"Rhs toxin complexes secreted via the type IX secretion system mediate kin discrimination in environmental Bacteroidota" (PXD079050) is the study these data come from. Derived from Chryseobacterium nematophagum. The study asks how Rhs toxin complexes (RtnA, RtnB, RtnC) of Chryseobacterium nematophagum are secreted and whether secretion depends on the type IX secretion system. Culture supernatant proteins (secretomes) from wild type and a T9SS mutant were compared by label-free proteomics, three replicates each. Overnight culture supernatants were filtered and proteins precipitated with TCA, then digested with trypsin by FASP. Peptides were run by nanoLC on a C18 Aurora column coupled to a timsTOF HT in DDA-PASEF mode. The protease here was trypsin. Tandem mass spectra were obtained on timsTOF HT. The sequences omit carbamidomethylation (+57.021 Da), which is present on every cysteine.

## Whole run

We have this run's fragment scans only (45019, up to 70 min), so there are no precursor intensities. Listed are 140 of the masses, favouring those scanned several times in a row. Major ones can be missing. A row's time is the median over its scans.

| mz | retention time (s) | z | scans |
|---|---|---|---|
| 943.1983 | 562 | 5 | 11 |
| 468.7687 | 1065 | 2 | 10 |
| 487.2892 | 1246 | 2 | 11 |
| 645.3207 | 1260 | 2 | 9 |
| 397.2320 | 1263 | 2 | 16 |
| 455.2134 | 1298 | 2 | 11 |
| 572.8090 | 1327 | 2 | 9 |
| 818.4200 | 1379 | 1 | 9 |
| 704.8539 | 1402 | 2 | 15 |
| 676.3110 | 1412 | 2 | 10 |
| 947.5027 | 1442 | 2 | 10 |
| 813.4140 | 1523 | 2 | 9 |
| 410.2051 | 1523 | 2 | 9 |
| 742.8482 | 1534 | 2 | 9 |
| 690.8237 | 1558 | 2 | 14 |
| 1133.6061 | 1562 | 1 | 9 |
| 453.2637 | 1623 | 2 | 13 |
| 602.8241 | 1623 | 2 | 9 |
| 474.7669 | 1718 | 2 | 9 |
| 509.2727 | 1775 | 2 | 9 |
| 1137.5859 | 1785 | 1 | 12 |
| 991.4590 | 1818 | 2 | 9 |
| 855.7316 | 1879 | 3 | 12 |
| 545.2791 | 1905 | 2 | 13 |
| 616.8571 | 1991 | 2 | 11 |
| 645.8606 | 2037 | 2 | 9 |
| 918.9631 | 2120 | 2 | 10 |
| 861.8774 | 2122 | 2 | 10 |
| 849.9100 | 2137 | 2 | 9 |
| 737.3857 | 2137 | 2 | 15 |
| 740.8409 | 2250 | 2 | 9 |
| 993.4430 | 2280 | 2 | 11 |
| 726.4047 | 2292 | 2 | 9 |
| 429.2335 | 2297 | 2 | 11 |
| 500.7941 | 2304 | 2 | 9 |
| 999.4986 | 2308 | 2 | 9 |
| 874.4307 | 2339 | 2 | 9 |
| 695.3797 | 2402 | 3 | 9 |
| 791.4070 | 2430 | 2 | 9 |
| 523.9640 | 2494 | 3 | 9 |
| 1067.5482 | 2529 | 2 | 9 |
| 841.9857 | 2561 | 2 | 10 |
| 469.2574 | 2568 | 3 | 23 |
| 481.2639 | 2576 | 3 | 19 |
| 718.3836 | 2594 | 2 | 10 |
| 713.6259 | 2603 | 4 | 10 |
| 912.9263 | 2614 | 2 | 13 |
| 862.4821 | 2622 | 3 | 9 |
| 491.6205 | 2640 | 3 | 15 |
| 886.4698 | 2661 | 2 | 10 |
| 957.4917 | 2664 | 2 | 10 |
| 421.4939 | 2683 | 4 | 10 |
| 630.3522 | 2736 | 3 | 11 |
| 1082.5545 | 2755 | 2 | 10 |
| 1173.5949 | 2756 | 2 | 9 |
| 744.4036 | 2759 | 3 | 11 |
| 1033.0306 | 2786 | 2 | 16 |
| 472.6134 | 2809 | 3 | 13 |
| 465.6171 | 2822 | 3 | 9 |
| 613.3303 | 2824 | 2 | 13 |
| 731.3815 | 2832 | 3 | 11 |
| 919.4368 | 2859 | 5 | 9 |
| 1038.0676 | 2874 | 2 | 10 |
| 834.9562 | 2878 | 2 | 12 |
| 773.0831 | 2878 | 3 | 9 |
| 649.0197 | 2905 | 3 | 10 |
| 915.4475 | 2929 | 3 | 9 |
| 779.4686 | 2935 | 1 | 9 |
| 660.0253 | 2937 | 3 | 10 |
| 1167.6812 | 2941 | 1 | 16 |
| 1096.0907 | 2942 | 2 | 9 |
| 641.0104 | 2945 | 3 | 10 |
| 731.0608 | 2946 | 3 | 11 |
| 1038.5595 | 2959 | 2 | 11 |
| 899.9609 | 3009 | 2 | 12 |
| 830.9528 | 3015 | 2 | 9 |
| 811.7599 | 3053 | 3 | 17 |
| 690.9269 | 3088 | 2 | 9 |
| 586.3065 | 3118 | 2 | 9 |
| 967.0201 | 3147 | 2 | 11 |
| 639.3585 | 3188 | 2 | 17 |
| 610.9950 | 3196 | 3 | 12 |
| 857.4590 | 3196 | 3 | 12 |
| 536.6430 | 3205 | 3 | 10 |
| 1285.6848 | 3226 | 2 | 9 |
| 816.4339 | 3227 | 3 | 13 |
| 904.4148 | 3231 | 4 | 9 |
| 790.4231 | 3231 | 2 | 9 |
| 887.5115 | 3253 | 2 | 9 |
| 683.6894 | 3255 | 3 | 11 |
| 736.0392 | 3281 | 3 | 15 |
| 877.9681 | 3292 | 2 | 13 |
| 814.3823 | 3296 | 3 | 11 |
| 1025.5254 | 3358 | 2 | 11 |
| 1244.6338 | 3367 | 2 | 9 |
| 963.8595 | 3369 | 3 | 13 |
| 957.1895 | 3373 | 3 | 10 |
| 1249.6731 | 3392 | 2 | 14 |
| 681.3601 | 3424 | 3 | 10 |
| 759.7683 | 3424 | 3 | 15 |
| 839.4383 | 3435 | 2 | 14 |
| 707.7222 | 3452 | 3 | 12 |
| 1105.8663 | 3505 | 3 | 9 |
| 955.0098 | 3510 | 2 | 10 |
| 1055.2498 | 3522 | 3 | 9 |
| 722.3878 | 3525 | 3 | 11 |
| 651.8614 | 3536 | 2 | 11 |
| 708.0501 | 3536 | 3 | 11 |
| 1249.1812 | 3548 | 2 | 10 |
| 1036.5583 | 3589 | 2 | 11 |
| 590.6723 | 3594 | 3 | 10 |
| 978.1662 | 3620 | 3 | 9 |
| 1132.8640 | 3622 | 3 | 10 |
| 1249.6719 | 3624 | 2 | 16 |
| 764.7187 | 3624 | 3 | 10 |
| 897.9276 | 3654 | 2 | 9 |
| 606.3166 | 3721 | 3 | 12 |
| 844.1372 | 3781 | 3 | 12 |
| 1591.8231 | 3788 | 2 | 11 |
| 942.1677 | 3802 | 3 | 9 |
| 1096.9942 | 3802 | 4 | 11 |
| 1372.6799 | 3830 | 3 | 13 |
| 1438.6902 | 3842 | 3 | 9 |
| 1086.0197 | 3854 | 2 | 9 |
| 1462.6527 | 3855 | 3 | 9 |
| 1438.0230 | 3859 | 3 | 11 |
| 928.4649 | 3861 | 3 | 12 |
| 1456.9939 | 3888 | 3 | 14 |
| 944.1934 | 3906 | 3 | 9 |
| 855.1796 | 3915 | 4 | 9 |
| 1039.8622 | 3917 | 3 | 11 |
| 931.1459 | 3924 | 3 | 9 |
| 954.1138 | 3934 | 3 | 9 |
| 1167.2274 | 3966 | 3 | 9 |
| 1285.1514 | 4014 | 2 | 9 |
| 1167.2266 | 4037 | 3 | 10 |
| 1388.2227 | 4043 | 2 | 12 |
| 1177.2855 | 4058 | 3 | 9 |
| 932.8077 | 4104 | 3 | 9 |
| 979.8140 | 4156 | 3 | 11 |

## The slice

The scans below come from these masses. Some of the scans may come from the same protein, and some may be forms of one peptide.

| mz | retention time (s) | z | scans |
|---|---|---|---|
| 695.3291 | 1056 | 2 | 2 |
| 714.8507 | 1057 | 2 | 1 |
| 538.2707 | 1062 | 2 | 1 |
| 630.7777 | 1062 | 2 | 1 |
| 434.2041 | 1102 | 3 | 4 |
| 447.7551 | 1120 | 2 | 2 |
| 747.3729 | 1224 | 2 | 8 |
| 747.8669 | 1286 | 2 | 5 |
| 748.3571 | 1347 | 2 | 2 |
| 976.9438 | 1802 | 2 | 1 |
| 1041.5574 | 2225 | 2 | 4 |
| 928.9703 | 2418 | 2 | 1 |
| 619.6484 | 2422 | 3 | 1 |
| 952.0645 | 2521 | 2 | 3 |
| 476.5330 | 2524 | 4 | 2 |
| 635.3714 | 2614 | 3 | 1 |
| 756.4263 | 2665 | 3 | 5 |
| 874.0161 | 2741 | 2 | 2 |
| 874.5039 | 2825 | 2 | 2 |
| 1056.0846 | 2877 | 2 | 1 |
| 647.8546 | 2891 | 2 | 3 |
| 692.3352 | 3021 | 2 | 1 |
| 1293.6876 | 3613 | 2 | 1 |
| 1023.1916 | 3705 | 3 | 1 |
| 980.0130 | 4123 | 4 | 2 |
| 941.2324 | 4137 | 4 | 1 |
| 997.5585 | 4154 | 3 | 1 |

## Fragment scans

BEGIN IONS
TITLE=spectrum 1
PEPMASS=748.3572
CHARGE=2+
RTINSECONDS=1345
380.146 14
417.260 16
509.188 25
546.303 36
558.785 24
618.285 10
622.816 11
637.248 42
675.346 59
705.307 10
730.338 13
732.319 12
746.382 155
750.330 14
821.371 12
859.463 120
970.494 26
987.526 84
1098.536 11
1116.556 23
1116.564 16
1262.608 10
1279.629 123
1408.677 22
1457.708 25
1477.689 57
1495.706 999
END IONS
Best match: SQ(deam)YEQLAEQ(deam)NRK
Confidence in the match: good
Alternative assignments: nothing close
Fragment matches: 417.260 y3, 546.303 y4, 675.346 y5, 746.382 y6, 859.463 y7, 987.526 y8, 1116.564 y9, 558.785 y9++, 1279.629 y10, 1408.677 y11, 380.146 b3, 509.188 b4, 637.248 b5, 750.330 b6, 821.371 b7, 970.494 y8-NH3, 1262.608 y10-NH3, 732.319 b6-H2O, 1495.706 parent

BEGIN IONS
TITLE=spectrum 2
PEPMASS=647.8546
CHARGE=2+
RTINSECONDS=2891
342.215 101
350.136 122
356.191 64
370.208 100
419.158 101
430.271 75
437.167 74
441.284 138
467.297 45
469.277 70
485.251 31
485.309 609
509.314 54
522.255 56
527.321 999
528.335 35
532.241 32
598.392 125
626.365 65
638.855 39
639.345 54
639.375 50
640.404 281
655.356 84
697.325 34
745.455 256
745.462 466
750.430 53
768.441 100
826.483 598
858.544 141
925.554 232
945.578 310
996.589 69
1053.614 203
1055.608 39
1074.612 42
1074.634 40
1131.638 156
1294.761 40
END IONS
Best match: YGESIFIPLGAK
Confidence in the match: firm
Alternative assignments: nothing close
Fragment matches: 485.309 y5, 598.392 y6, 745.462 y7, 858.544 y8, 945.578 y9, 1074.612 y10, 1131.638 y11, 350.136 b3, 437.167 b4, 697.325 b6, 419.158 b4-H2O, 532.241 b5-H2O, 638.855 parent-H2O++, 639.345 parent-NH3++
Probable co-eluting peptide: AGIGAVWLPPVSK [z=2] - 370.208 b5, 469.277 b6, 527.321 y5, 640.404 y6, 655.356 b7, 768.441 b8, 826.483 y7, 925.554 y8, 996.589 y9, 1053.614 y10

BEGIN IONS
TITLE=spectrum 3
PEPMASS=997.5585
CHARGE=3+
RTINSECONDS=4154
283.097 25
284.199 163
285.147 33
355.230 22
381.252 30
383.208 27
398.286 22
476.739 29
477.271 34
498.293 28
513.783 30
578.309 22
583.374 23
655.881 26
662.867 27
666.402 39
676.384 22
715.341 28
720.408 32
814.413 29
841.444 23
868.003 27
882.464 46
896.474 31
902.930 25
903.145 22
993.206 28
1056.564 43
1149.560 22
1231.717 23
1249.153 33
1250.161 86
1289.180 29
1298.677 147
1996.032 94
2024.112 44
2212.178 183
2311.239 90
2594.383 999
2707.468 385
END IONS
Best match: GIILPWVTSTAAVTGAVTGTLVYDITDKK
Confidence in the match: good
Alternative assignments: nothing close
Fragment matches: 882.464 y7, 841.444 y16++, 2024.112 y20, 2212.178 y22, 2311.239 y23, 1249.153 y24++, 2594.383 y25, 2707.468 y26, 284.199 b3, 1289.180 y25-NH3++, 383.208 internal PWV, 477.271 internal TLVY

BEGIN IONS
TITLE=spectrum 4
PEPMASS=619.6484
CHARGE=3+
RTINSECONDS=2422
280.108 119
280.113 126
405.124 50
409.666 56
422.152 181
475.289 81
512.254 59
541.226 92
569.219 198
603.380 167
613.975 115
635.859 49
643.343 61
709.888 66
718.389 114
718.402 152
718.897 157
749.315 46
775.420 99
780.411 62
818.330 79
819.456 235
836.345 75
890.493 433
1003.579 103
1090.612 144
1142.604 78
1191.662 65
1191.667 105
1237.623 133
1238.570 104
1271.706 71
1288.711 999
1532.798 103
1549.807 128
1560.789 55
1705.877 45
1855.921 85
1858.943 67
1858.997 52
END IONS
Best match: CFNFPTSIATDKNITK
Confidence in the match: firm
Alternative assignments: nothing close
Fragment matches: 475.289 y4, 603.380 y5, 718.402 y6, 819.456 y7, 890.493 y8, 1003.579 y9, 1090.612 y10, 1191.662 y11, 1288.711 y12, 718.389 y13++, 1549.807 y14, 775.420 y14++, 422.152 b3, 569.219 b4, 1271.706 y12-NH3, 635.859 y12-H2O++, 709.888 y13-NH3++, 1532.798 y14-NH3, 405.124 b3-NH3, 749.315 b6-H2O, 836.345 b7-H2O, 280.113 a2, 541.226 a4, 613.975 parent-NH3+++, 718.897 y13++ M+1

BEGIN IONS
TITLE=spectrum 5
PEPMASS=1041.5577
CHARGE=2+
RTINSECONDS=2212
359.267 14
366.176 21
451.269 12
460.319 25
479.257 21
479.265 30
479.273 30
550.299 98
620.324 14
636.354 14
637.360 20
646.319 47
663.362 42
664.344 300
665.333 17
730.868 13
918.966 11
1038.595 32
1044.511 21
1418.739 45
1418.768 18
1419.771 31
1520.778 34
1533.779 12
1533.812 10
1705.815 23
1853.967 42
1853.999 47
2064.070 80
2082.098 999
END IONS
Best match: unknown

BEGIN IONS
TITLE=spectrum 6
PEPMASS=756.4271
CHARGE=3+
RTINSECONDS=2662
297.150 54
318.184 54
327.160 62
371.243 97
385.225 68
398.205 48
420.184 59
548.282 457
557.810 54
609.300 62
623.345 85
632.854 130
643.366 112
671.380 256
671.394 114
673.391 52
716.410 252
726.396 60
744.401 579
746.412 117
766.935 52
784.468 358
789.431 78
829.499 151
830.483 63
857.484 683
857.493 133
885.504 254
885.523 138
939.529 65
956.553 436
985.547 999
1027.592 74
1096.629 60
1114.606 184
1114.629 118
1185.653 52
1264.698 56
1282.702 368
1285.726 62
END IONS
Best match: RLDYPVLQPASAATINSVPVR
Confidence in the match: firm
Alternative assignments: nothing close
Fragment matches: 371.243 y3, 671.380 y6, 784.468 y7, 885.523 y8, 956.553 y9, 1027.592 y10, 1114.629 y11, 557.810 y11++, 1185.653 y12, 1282.702 y13, 385.225 b3, 548.282 b4, 744.401 b6, 857.484 b7, 985.547 b8, 939.529 y9-NH3, 1096.629 y11-H2O, 1264.698 y13-H2O, 632.854 y13-H2O++, 726.396 b6-H2O, 716.410 a6, 829.499 a7, 398.205 internal NSVP

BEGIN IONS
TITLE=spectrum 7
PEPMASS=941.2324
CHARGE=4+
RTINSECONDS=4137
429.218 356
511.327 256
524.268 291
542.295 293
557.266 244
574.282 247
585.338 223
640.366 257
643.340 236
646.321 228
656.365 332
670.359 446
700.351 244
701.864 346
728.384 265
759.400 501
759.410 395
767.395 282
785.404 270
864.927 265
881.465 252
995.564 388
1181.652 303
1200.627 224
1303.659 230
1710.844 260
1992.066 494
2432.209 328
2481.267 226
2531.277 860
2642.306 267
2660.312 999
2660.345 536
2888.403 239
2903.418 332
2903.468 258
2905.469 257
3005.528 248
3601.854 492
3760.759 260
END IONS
Best match: VLNALQ(deam)QNIANYEQQFGEIKEVEPFVLGASNVQA
Confidence in the match: tentative
Alternative assignments: nothing close
Fragment matches: 646.321 y7, 759.400 y8, 511.327 b5, 640.366 b6, 995.564 b9, 2432.209 b21, 2531.277 b22, 2660.312 b23, 1710.844 b15-H2O, 2642.306 b23-H2O, 585.338 internal PFVLGA

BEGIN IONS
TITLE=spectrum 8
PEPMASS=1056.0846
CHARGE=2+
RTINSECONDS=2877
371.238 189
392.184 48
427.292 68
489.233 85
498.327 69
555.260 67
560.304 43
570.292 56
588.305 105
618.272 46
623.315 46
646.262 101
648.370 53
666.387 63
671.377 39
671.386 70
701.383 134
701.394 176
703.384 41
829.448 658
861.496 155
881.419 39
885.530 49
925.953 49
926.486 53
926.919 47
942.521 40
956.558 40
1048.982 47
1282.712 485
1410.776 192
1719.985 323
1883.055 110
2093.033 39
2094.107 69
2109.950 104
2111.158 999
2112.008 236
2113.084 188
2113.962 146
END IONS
Compared with scan 6, the neutral mass is about 156.10 Da lighter. Shared peaks include that scan's y3, y6, y8, y9 and y13. Shifted by that mass: that scan's b4 to 392.184 (b3 here), b6 to 588.305 (b5 here), b7 to 701.383 (b6 here), b8 to 829.448 (b7 here).
Best match: LDYPVLQPASAATINSVPVR
Confidence in the match: firm
Alternative assignments: nothing close
Fragment matches: 371.238 y3, 671.386 y6, 885.530 y8, 956.558 y9, 1282.712 y13, 1410.776 y14, 1719.985 y17, 1883.055 y18, 392.184 b3, 489.233 b4, 588.305 b5, 701.383 b6, 829.448 b7, 926.486 b8, 570.292 b5-H2O, 2111.158 parent

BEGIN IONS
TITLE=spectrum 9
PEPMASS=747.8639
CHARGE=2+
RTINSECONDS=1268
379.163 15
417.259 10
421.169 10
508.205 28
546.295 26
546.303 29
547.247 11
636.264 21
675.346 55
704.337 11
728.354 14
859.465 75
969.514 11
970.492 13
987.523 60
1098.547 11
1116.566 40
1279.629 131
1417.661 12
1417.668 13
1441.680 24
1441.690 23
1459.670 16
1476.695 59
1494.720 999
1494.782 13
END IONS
Against scan 1, this peptide measures about 0.99 Da lighter. Shared peaks include scan 1's y3, y4, y5, y7, y8, y9 and y10. Shifted by that mass: scan 1's b3 to 379.163, b4 to 508.205, b5 to 636.264.
Best match: SQYEQLAEQ(deam)NRK
Confidence in the match: good
Alternative assignments: nothing close
Fragment matches: 417.259 y3, 546.303 y4, 675.346 y5, 859.465 y7, 987.523 y8, 1116.566 y9, 1279.629 y10, 379.163 b3, 508.205 b4, 636.264 b5, 969.514 y8-H2O, 970.492 y8-NH3, 1098.547 y9-H2O, 1494.720 parent, 421.169 internal QYE

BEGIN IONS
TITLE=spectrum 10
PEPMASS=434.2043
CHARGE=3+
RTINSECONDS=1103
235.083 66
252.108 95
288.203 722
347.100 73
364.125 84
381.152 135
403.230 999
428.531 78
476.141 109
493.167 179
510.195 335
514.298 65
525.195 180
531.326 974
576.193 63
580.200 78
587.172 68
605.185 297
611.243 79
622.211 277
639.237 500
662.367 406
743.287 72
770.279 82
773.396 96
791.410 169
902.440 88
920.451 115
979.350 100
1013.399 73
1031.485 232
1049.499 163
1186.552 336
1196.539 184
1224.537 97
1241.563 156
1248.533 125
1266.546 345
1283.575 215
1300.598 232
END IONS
Best match: NHEEEMKDLR
Confidence in the match: firm
Alternative assignments: nothing close
Fragment matches: 288.203 y2, 403.230 y3, 531.326 y4, 662.367 y5, 791.410 y6, 920.451 y7, 1049.499 y8, 1186.552 y9, 252.108 b2, 381.152 b3, 510.195 b4, 639.237 b5, 770.279 b6, 1013.399 b8, 514.298 y4-NH3, 773.396 y6-H2O, 902.440 y7-H2O, 1031.485 y8-H2O, 235.083 b2-NH3, 364.125 b3-NH3, 493.167 b4-NH3, 622.211 b5-NH3, 611.243 a5, 428.531 parent-NH3+++, 1300.598 parent, 525.195 internal HEEE

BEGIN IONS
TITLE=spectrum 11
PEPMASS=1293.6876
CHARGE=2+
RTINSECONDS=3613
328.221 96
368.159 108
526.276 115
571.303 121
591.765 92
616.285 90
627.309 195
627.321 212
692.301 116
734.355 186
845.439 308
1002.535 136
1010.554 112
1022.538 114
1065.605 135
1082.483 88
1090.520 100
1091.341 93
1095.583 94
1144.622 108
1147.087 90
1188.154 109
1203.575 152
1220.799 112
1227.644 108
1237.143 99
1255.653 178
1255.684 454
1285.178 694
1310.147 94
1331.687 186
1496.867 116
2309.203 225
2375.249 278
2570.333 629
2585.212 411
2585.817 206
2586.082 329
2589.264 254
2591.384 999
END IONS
Best match: NPSSALYLEDLKPGVYVITFTMK
Confidence in the match: good
Alternative assignments: nothing close
Fragment matches: 526.276 y4, 627.321 y5, 1002.535 y8, 1255.684 y11, 1496.867 y13, 1065.605 y18++, 1144.622 y20++, 2375.249 y21, 1188.154 y21++, 1090.520 b10, 1203.575 b11, 1331.687 b12, 2309.203 b21, 1227.644 y22-H2O++, 368.159 b4-H2O, 1022.538 b19-NH3++, 1095.583 b20-H2O++, 1285.178 parent-NH3++

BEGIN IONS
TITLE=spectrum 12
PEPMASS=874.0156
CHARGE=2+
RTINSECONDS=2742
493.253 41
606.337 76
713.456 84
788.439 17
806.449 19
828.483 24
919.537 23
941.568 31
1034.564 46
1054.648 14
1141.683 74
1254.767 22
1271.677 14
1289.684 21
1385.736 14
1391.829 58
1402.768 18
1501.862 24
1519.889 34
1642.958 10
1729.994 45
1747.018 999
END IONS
Best match: NIQHISIIDPTGIVVK
Confidence in the match: good
Alternative assignments: NIQHLSIIDPTGIVVK, speculative
Fragment matches under the best match: 713.456 y7, 828.483 y8, 941.568 y9, 1054.648 y10, 1141.683 y11, 1254.767 y12, 1391.829 y13, 1519.889 y14, 493.253 b4, 606.337 b5, 806.449 b7, 919.537 b8, 1034.564 b9, 1289.684 b12, 1402.768 b13, 788.439 b7-H2O, 1271.677 b12-H2O, 1385.736 b13-NH3, 1747.018 parent

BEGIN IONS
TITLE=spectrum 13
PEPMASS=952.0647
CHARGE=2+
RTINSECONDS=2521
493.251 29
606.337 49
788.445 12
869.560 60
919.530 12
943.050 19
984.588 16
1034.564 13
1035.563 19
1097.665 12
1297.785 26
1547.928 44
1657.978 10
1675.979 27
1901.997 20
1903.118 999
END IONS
Relative to scan 12, this peptide measures about 156.10 Da heavier. The peaks in common include scan 12's b4, b5, b8 and b9. Shifted by that mass: that scan's y7 to 869.560 (y8 here), y8 to 984.588 (y9 here), y9 to 1097.665 (y10 here), y11 to 1297.785 (y12 here), y13 to 1547.928 (y14 here).
Best match: NIQHISIIDPTGIVVKR
Confidence in the match: good
Alternative assignments: NIQHLSIIDPTGIVVKR, speculative
Fragment matches under the best match: 869.560 y8, 984.588 y9, 1097.665 y10, 1297.785 y12, 1547.928 y14, 1675.979 y15, 493.251 b4, 606.337 b5, 919.530 b8, 1034.564 b9, 1657.978 y15-H2O, 788.445 b7-H2O, 943.050 parent-H2O++, 1903.118 parent

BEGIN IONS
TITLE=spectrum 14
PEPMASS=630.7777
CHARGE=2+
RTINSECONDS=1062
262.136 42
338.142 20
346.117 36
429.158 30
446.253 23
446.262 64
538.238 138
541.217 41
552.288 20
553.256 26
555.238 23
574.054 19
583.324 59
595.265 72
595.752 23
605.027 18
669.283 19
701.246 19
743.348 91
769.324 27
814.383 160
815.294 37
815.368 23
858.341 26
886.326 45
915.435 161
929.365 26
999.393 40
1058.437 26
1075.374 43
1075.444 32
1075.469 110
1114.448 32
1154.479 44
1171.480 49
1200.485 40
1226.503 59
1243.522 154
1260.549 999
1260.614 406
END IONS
Best match: ANCTACHALDK
Confidence in the match: firm
Alternative assignments: nothing close
Fragment matches: 262.136 y2, 446.262 y4, 583.324 y5, 743.348 y6, 814.383 y7, 915.435 y8, 1075.469 y9, 538.238 y9++, 595.265 y10++, 346.117 b3, 815.294 b7, 886.326 b8, 1114.448 b10, 1058.437 y9-NH3, 1171.480 y10-H2O, 429.158 b4-H2O, 858.341 a8, 1260.549 parent

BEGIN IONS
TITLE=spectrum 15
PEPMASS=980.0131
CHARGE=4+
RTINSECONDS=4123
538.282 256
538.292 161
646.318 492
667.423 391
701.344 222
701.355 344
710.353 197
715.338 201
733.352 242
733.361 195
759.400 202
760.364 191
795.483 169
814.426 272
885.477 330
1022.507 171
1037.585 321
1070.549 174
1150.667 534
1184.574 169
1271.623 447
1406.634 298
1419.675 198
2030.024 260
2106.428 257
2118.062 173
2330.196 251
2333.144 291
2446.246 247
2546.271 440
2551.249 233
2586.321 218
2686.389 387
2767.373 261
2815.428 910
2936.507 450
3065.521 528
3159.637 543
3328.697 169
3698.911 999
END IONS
Best match: RVLNALQQNIANYEQQFGEIKEVEPFVLGASNVQA
Confidence in the match: good
Alternative assignments: nothing close
Fragment matches: 646.318 y7, 759.400 y8, 2767.373 y25, 667.423 b6, 795.483 b7, 1037.585 b9, 1150.667 b10, 814.426 b14++, 2330.196 b20, 2686.389 b23, 2815.428 b24, 3328.697 b29
Probable co-eluting peptide: EAGNFTISLEGTEGLFSNGQAIYLYDK [z=3] - 733.352 b7, 885.477 y7, 1070.549 y9, 1271.623 y11, 1406.634 b14

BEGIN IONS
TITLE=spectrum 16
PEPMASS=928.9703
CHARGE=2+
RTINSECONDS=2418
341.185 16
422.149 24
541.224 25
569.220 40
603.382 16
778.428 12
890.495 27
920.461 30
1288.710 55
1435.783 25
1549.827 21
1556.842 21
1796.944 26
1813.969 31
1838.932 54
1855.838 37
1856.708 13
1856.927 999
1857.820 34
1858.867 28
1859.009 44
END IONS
Same neutral mass as scan 4, at another charge and at about the same time. Recurring here: that scan's b3, b4, y5, y8, y12 and y14.
Best match: CFNFPTSIATDKNITK
Confidence in the match: good
Alternative assignments: nothing close
Fragment matches: 603.382 y5, 890.495 y8, 1288.710 y12, 1435.783 y13, 1549.827 y14, 422.149 b3, 569.220 b4, 541.224 a4, 920.461 parent-NH3++, 1856.927 parent

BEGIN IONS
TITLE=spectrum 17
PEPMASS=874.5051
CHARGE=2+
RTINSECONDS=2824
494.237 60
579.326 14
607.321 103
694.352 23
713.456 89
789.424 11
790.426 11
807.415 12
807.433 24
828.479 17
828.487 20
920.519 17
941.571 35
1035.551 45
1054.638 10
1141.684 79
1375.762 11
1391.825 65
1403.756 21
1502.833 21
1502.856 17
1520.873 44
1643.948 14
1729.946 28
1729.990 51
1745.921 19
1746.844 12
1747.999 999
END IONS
Compared with scan 12, the neutral mass is about 0.98 Da heavier. Recurring here: that scan's y7, y8, y9, y10, y11 and y13. Shifted by that mass: that scan's b4 to 494.237, b5 to 607.321, b7 to 807.433, b8 to 920.519, b9 to 1035.551.
Best match: NIQ(deam)HISIIDPTGIVVK
Confidence in the match: good
Alternative assignments: N(deam)IQHISIIDPTGIVVK, speculative
Fragment matches under the best match: 713.456 y7, 828.479 y8, 941.571 y9, 1054.638 y10, 1141.684 y11, 1391.825 y13, 1520.873 y14, 494.237 b4, 607.321 b5, 694.352 b6, 807.433 b7, 920.519 b8, 1035.551 b9, 1403.756 b13, 1502.833 b14, 1502.856 y14-H2O, 789.424 b7-H2O, 579.326 a5, 1375.762 a13, 1747.999 parent, 790.426 b7-H2O M+1

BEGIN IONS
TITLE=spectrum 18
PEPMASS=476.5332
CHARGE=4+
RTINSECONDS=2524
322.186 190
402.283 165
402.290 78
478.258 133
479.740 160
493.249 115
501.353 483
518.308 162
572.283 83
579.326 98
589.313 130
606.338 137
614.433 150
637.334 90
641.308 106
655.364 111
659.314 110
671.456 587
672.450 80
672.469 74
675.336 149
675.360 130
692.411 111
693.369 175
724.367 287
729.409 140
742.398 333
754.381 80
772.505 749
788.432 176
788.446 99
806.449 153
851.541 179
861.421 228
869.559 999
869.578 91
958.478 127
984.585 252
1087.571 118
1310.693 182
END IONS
Same neutral mass as scan 13, in a different charge state and at about the same time. Recurring here: that scan's b4, b5, y8 and y9.
Best match: NIQHISIIDPTGIVVKR
Confidence in the match: good
Alternative assignments: NIQHLSIIDPTGIVVKR, speculative
Fragment matches under the best match: 402.283 y3, 501.353 y4, 614.433 y5, 671.456 y6, 772.505 y7, 869.559 y8, 984.585 y9, 493.249 b4, 606.338 b5, 693.369 b6, 806.449 b7, 851.541 y8-H2O, 589.313 b5-NH3, 675.360 b6-H2O, 788.446 b7-H2O

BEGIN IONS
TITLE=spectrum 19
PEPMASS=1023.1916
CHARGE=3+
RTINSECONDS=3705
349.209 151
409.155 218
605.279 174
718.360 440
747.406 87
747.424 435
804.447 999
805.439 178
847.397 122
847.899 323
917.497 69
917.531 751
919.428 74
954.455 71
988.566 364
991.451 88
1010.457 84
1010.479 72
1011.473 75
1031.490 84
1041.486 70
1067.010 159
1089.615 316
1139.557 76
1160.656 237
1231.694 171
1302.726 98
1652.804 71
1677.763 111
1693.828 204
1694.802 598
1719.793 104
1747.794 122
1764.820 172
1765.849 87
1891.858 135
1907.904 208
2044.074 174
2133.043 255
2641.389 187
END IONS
Best match: MNYPVIEYQTNGANVAAAATAIGGDLLTTK
Confidence in the match: firm
Alternative assignments: nothing close
Fragment matches: 349.209 y3, 747.424 y7, 804.447 y8, 917.531 y9, 988.566 y10, 1089.615 y11, 1160.656 y12, 1231.694 y13, 1302.726 y14, 409.155 b3, 605.279 b5, 718.360 b6, 847.397 b7, 1010.457 b8, 1694.802 b15, 1765.849 b16, 1907.904 b18, 2641.389 y27-H2O, 1677.763 b15-NH3, 1747.794 b16-H2O, 2133.043 b21-H2O

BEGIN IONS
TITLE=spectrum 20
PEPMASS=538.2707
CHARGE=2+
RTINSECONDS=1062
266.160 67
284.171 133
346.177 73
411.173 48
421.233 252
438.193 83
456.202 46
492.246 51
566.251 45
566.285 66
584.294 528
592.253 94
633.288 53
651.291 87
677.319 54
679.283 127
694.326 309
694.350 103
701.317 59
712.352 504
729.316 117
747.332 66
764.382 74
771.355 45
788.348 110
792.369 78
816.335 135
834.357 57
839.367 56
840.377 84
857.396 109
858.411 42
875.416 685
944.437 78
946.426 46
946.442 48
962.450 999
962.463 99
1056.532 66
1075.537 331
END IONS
Best match: LSYQYHHK
Confidence in the match: firm
Alternative assignments: nothing close
Fragment matches: 284.171 y2, 421.233 y3, 584.294 y4, 712.352 y5, 875.416 y6, 962.450 y7, 492.246 b4, 792.369 b6, 266.160 y2-H2O, 566.285 y4-H2O, 944.437 y7-H2O, 346.177 b3-H2O, 1075.537 parent, 566.251 internal QYHH, 592.253 internal YQYH

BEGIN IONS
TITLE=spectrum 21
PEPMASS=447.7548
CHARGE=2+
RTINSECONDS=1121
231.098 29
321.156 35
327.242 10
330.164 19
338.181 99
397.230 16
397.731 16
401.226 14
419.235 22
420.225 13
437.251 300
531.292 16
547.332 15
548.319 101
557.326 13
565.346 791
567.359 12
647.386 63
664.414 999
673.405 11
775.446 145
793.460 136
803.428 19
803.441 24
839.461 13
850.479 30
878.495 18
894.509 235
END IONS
Best match: TEVYALAK
Confidence in the match: good
Alternative assignments: nothing close
Fragment matches: 565.346 y5, 664.414 y6, 793.460 y7, 397.230 y7++, 231.098 b2, 330.164 b3, 548.319 y5-NH3, 647.386 y6-NH3, 775.446 y7-H2O, 894.509 parent, 419.235 internal YALA, 397.731 y7++ M+1

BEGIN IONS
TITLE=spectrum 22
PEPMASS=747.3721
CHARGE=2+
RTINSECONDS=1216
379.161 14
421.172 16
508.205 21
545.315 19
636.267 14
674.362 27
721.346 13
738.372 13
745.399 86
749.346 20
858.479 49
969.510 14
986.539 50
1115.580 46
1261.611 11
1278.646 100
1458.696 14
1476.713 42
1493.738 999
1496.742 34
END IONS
Compared with scan 9, this peptide measures about 0.98 Da lighter. Shared peaks include that scan's b3, b4 and b5. Moved by the same mass: that scan's y4 to 545.315, y5 to 674.362, y7 to 858.479, y8 to 986.539, y9 to 1115.580.
Best match: SQYEQLAEQNRK
Confidence in the match: firm
Alternative assignments: nothing close
Fragment matches: 545.315 y4, 674.362 y5, 745.399 y6, 858.479 y7, 986.539 y8, 1115.580 y9, 1278.646 y10, 379.161 b3, 508.205 b4, 636.267 b5, 749.346 b6, 969.510 y8-NH3, 1261.611 y10-NH3, 738.372 parent-H2O++, 1493.738 parent, 421.172 internal QYE

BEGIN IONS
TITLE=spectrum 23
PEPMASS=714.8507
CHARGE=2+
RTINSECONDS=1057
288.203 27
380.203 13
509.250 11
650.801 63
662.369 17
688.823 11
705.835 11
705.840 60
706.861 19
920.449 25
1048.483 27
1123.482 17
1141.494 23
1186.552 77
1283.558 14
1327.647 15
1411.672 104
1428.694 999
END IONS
Relative to scan 10, the neutral mass is about 128.10 Da heavier. Shared peaks include scan 10's y2, y5, y7 and y9. Shifted by that mass: scan 10's b2 to 380.203 (b3 here), b3 to 509.250 (b4 here), b8 to 1141.494 (b9 here).
Best match: KNHEEEMKDLR
Confidence in the match: firm
Alternative assignments: nothing close
Fragment matches: 288.203 y2, 662.369 y5, 920.449 y7, 1186.552 y9, 650.801 y10++, 380.203 b3, 509.250 b4, 1141.494 b9, 1283.558 y10-NH3, 1123.482 b9-H2O, 705.840 parent-H2O++, 1428.694 parent

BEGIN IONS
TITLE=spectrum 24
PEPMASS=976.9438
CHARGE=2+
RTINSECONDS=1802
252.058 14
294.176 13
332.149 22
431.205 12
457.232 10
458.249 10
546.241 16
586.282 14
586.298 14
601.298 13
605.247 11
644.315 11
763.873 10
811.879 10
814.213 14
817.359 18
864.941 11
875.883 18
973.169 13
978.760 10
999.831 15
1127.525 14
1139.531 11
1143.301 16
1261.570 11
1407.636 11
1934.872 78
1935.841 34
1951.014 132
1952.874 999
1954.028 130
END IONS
Best match: TTEVDMNNGYNKEYFK
Confidence in the match: good
Alternative assignments: nothing close
Fragment matches: 294.176 y2, 457.232 y3, 586.282 y4, 1407.636 y11, 875.883 y14++, 332.149 b3, 431.205 b4, 546.241 b5

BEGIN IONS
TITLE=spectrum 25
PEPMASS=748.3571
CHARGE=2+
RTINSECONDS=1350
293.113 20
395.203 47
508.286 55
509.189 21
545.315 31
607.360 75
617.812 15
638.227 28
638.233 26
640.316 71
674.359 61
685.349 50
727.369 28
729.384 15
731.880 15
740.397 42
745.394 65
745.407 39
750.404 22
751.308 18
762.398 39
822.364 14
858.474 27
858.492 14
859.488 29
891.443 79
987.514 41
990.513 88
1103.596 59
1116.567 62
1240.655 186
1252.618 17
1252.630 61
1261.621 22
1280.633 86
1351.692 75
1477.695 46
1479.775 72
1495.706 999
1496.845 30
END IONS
The same precursor as scan 1 and at about the same time. A modification may sit on another residue here, which would move the fragments between the two sites. Shared peaks include scan 1's b4, y8 and y9.
Best match: SQ(deam)YEQ(deam)LAEQNRK
Confidence in the match: firm
Alternative assignments: nothing close
Fragment matches: 545.315 y4, 674.359 y5, 745.394 y6, 858.474 y7, 987.514 y8, 1116.567 y9, 640.316 y10++, 509.189 b4, 638.233 b5, 751.308 b6, 1261.621 y10-H2O, 1495.706 parent

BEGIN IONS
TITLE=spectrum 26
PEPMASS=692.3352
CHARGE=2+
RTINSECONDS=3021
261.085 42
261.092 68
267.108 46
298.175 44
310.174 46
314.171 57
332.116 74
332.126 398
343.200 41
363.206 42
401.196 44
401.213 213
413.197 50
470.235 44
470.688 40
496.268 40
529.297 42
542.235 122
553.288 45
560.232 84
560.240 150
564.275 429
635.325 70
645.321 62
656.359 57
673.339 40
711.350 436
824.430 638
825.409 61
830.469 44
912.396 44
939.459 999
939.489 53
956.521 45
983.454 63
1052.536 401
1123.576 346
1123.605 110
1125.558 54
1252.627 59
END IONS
Best match: MEALDLFYPER
Confidence in the match: firm
Alternative assignments: nothing close
Fragment matches: 401.213 y3, 564.275 y4, 711.350 y5, 824.430 y6, 939.459 y7, 470.235 y7++, 1052.536 y8, 1123.576 y9, 1252.627 y10, 261.092 b2, 332.126 b3, 560.240 b5, 983.454 b8, 553.288 y9-H2O++, 542.235 b5-H2O, 314.171 internal EAL

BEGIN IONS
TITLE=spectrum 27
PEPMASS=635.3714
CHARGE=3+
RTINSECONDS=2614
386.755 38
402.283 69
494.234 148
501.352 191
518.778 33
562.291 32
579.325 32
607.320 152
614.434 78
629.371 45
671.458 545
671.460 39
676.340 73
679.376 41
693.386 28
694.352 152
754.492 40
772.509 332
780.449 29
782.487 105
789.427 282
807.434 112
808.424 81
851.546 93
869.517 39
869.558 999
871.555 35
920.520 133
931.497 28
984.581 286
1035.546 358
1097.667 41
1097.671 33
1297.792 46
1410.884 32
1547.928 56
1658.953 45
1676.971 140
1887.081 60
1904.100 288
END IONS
Relative to scan 13, the neutral mass is about 0.98 Da heavier. Shared peaks include that scan's y8, y9, y10, y12 and y14. Moved by the same mass: that scan's b4 to 494.234, b5 to 607.320, b8 to 920.520, b9 to 1035.546.
Best match: N(deam)IQHISIIDPTGIVVKR
Confidence in the match: fair
Alternative assignments: NIQ(deam)HISIIDPTGIVVKR, speculative
Fragment matches under the best match: 402.283 y3, 501.352 y4, 614.434 y5, 671.458 y6, 772.509 y7, 386.755 y7++, 869.558 y8, 984.581 y9, 1097.667 y10, 1297.792 y12, 1410.884 y13, 1547.928 y14, 494.234 b4, 607.320 b5, 694.352 b6, 807.434 b7, 920.520 b8, 1035.546 b9, 754.492 y7-H2O, 851.546 y8-H2O, 1658.953 y15-NH3, 676.340 b6-H2O, 789.427 b7-H2O, 579.325 a5, 629.371 parent-H2O+++, 1904.100 parent

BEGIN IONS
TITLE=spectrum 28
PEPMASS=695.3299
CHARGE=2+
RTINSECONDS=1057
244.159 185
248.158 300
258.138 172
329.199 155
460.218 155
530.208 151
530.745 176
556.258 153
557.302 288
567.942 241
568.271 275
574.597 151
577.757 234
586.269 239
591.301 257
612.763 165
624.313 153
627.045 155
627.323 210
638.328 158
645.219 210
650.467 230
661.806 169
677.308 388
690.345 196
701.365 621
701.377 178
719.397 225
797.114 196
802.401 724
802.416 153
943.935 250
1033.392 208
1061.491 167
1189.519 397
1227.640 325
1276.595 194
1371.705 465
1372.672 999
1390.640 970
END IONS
Best match: ISEEETSQQNPK
Confidence in the match: good
Alternative assignments: nothing close
Fragment matches: 701.365 y6, 802.401 y7, 530.745 y9++, 1189.519 y10, 586.269 y10-H2O++

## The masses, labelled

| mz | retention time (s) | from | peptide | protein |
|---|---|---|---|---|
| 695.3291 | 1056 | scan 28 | ISEEETSQQNPK | Uncharacterized protein (A0A3M7L8V0) |
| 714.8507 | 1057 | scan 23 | KNHEEEMKDLR | KRT10 of Homo sapiens (or a close relative), a contaminant |
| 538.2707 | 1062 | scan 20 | LSYQYHHK | Cupin domain-containing protein (A0A3M7L9N0) |
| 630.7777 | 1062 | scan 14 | ANCTACHALDK | Quinol:cytochrome C oxidoreductase (A0A3M7TBV7) |
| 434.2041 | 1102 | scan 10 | NHEEEMKDLR | KRT10 of Homo sapiens (or a close relative), a contaminant |
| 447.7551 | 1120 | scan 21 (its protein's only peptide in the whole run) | TEVYALAK | nadE (rests on one peptide) |
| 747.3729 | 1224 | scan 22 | SQYEQLAEQNRK | KRT10 of Homo sapiens (or a close relative), a contaminant |
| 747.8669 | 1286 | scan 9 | SQYEQLAEQ(deam)NRK | KRT10 of Homo sapiens (or a close relative), a contaminant |
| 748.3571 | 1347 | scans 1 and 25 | SQ(deam)YEQ(deam)LAEQNRK | KRT10 of Homo sapiens (or a close relative), a contaminant |
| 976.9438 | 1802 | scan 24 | TTEVDMNNGYNKEYFK | Quinol:cytochrome C oxidoreductase (A0A3M7TBV7) |
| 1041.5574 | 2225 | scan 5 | unassigned | - |
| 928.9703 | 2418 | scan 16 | CFNFPTSIATDKNITK | Uncharacterized protein (A0A3M7L8V0) |
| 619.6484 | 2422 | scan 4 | CFNFPTSIATDKNITK | Uncharacterized protein (A0A3M7L8V0) |
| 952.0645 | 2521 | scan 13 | NIQHISIIDPTGIVVKR | T9SS C-terminal target domain-containing protein (A0A3M7LEM2) |
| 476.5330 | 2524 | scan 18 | NIQHISIIDPTGIVVKR | T9SS C-terminal target domain-containing protein (A0A3M7LEM2) |
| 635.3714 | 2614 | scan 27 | N(deam)IQHISIIDPTGIVVKR (site uncertain) | T9SS C-terminal target domain-containing protein (A0A3M7LEM2) |
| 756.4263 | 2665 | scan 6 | RLDYPVLQPASAATINSVPVR | SusD/RagB family nutrient-binding outer membrane lipoprotein (A0A3M7L8W0) |
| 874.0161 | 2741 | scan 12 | NIQHISIIDPTGIVVK | T9SS C-terminal target domain-containing protein (A0A3M7LEM2) |
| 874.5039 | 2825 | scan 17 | NIQ(deam)HISIIDPTGIVVK (site uncertain) | T9SS C-terminal target domain-containing protein (A0A3M7LEM2) |
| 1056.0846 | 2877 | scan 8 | LDYPVLQPASAATINSVPVR | SusD/RagB family nutrient-binding outer membrane lipoprotein (A0A3M7L8W0) |
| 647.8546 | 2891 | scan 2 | YGESIFIPLGAK | Cupin domain-containing protein (A0A3M7L9N0) |
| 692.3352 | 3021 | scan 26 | MEALDLFYPER | ffh |
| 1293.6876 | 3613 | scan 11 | NPSSALYLEDLKPGVYVITFTMK | T9SS C-terminal target domain-containing protein (A0A3M7LEM2) |
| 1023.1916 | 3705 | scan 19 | MNYPVIEYQTNGANVAAAATAIGGDLLTTK | SusD/RagB family nutrient-binding outer membrane lipoprotein (A0A3M7L8W0) |
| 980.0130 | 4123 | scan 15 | RVLNALQQNIANYEQQFGEIKEVEPFVLGASNVQA | DUF3467 domain-containing protein (A0A3M7L7V4) |
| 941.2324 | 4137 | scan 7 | VLNALQ(deam)QNIANYEQQFGEIKEVEPFVLGASNVQA (uncertain) | DUF3467 domain-containing protein (A0A3M7L7V4), if the peptide is right |
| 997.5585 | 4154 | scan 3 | GIILPWVTSTAAVTGAVTGTLVYDITDKK | Uncharacterized protein (A0A3M7L9P3) |

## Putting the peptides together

- Scans 1, 9, 10, 22, 23 and 25: 3 peptides of Keratin, type I cytoskeletal 10 (KRT10, P13645, Homo sapiens), a common contaminant. These scans cover residues 285-295 and 323-334 of its 584 residues.
- Scans 2 and 20: 2 peptides of Cupin domain-containing protein (D1632_17880, A0A3M7L9N0). These scans cover residues 34-41 and 66-77 of its 114 residues.
- Scans 4, 16 and 28: 2 peptides of Uncharacterized protein (D1632_05800, A0A3M7L8V0). These scans cover residues 28-39 and 108-123 of its 199 residues.
- Scans 6, 8 and 19: 3 peptides of SusD/RagB family nutrient-binding outer membrane lipoprotein (D1632_16905, A0A3M7L8W0). These scans cover residues 426-476 of its 482 residues.
- Scans 11, 12, 13, 17, 18 and 27: 3 peptides of T9SS C-terminal target domain-containing protein (D1632_04235, A0A3M7LEM2). These scans cover residues 269-285 and 288-310 of its 322 residues.
- Scans 14 and 24: 2 peptides of Quinol:cytochrome C oxidoreductase (D1631_02605, A0A3M7TBV7). These scans cover residues 41-51 and 405-420 of its 452 residues.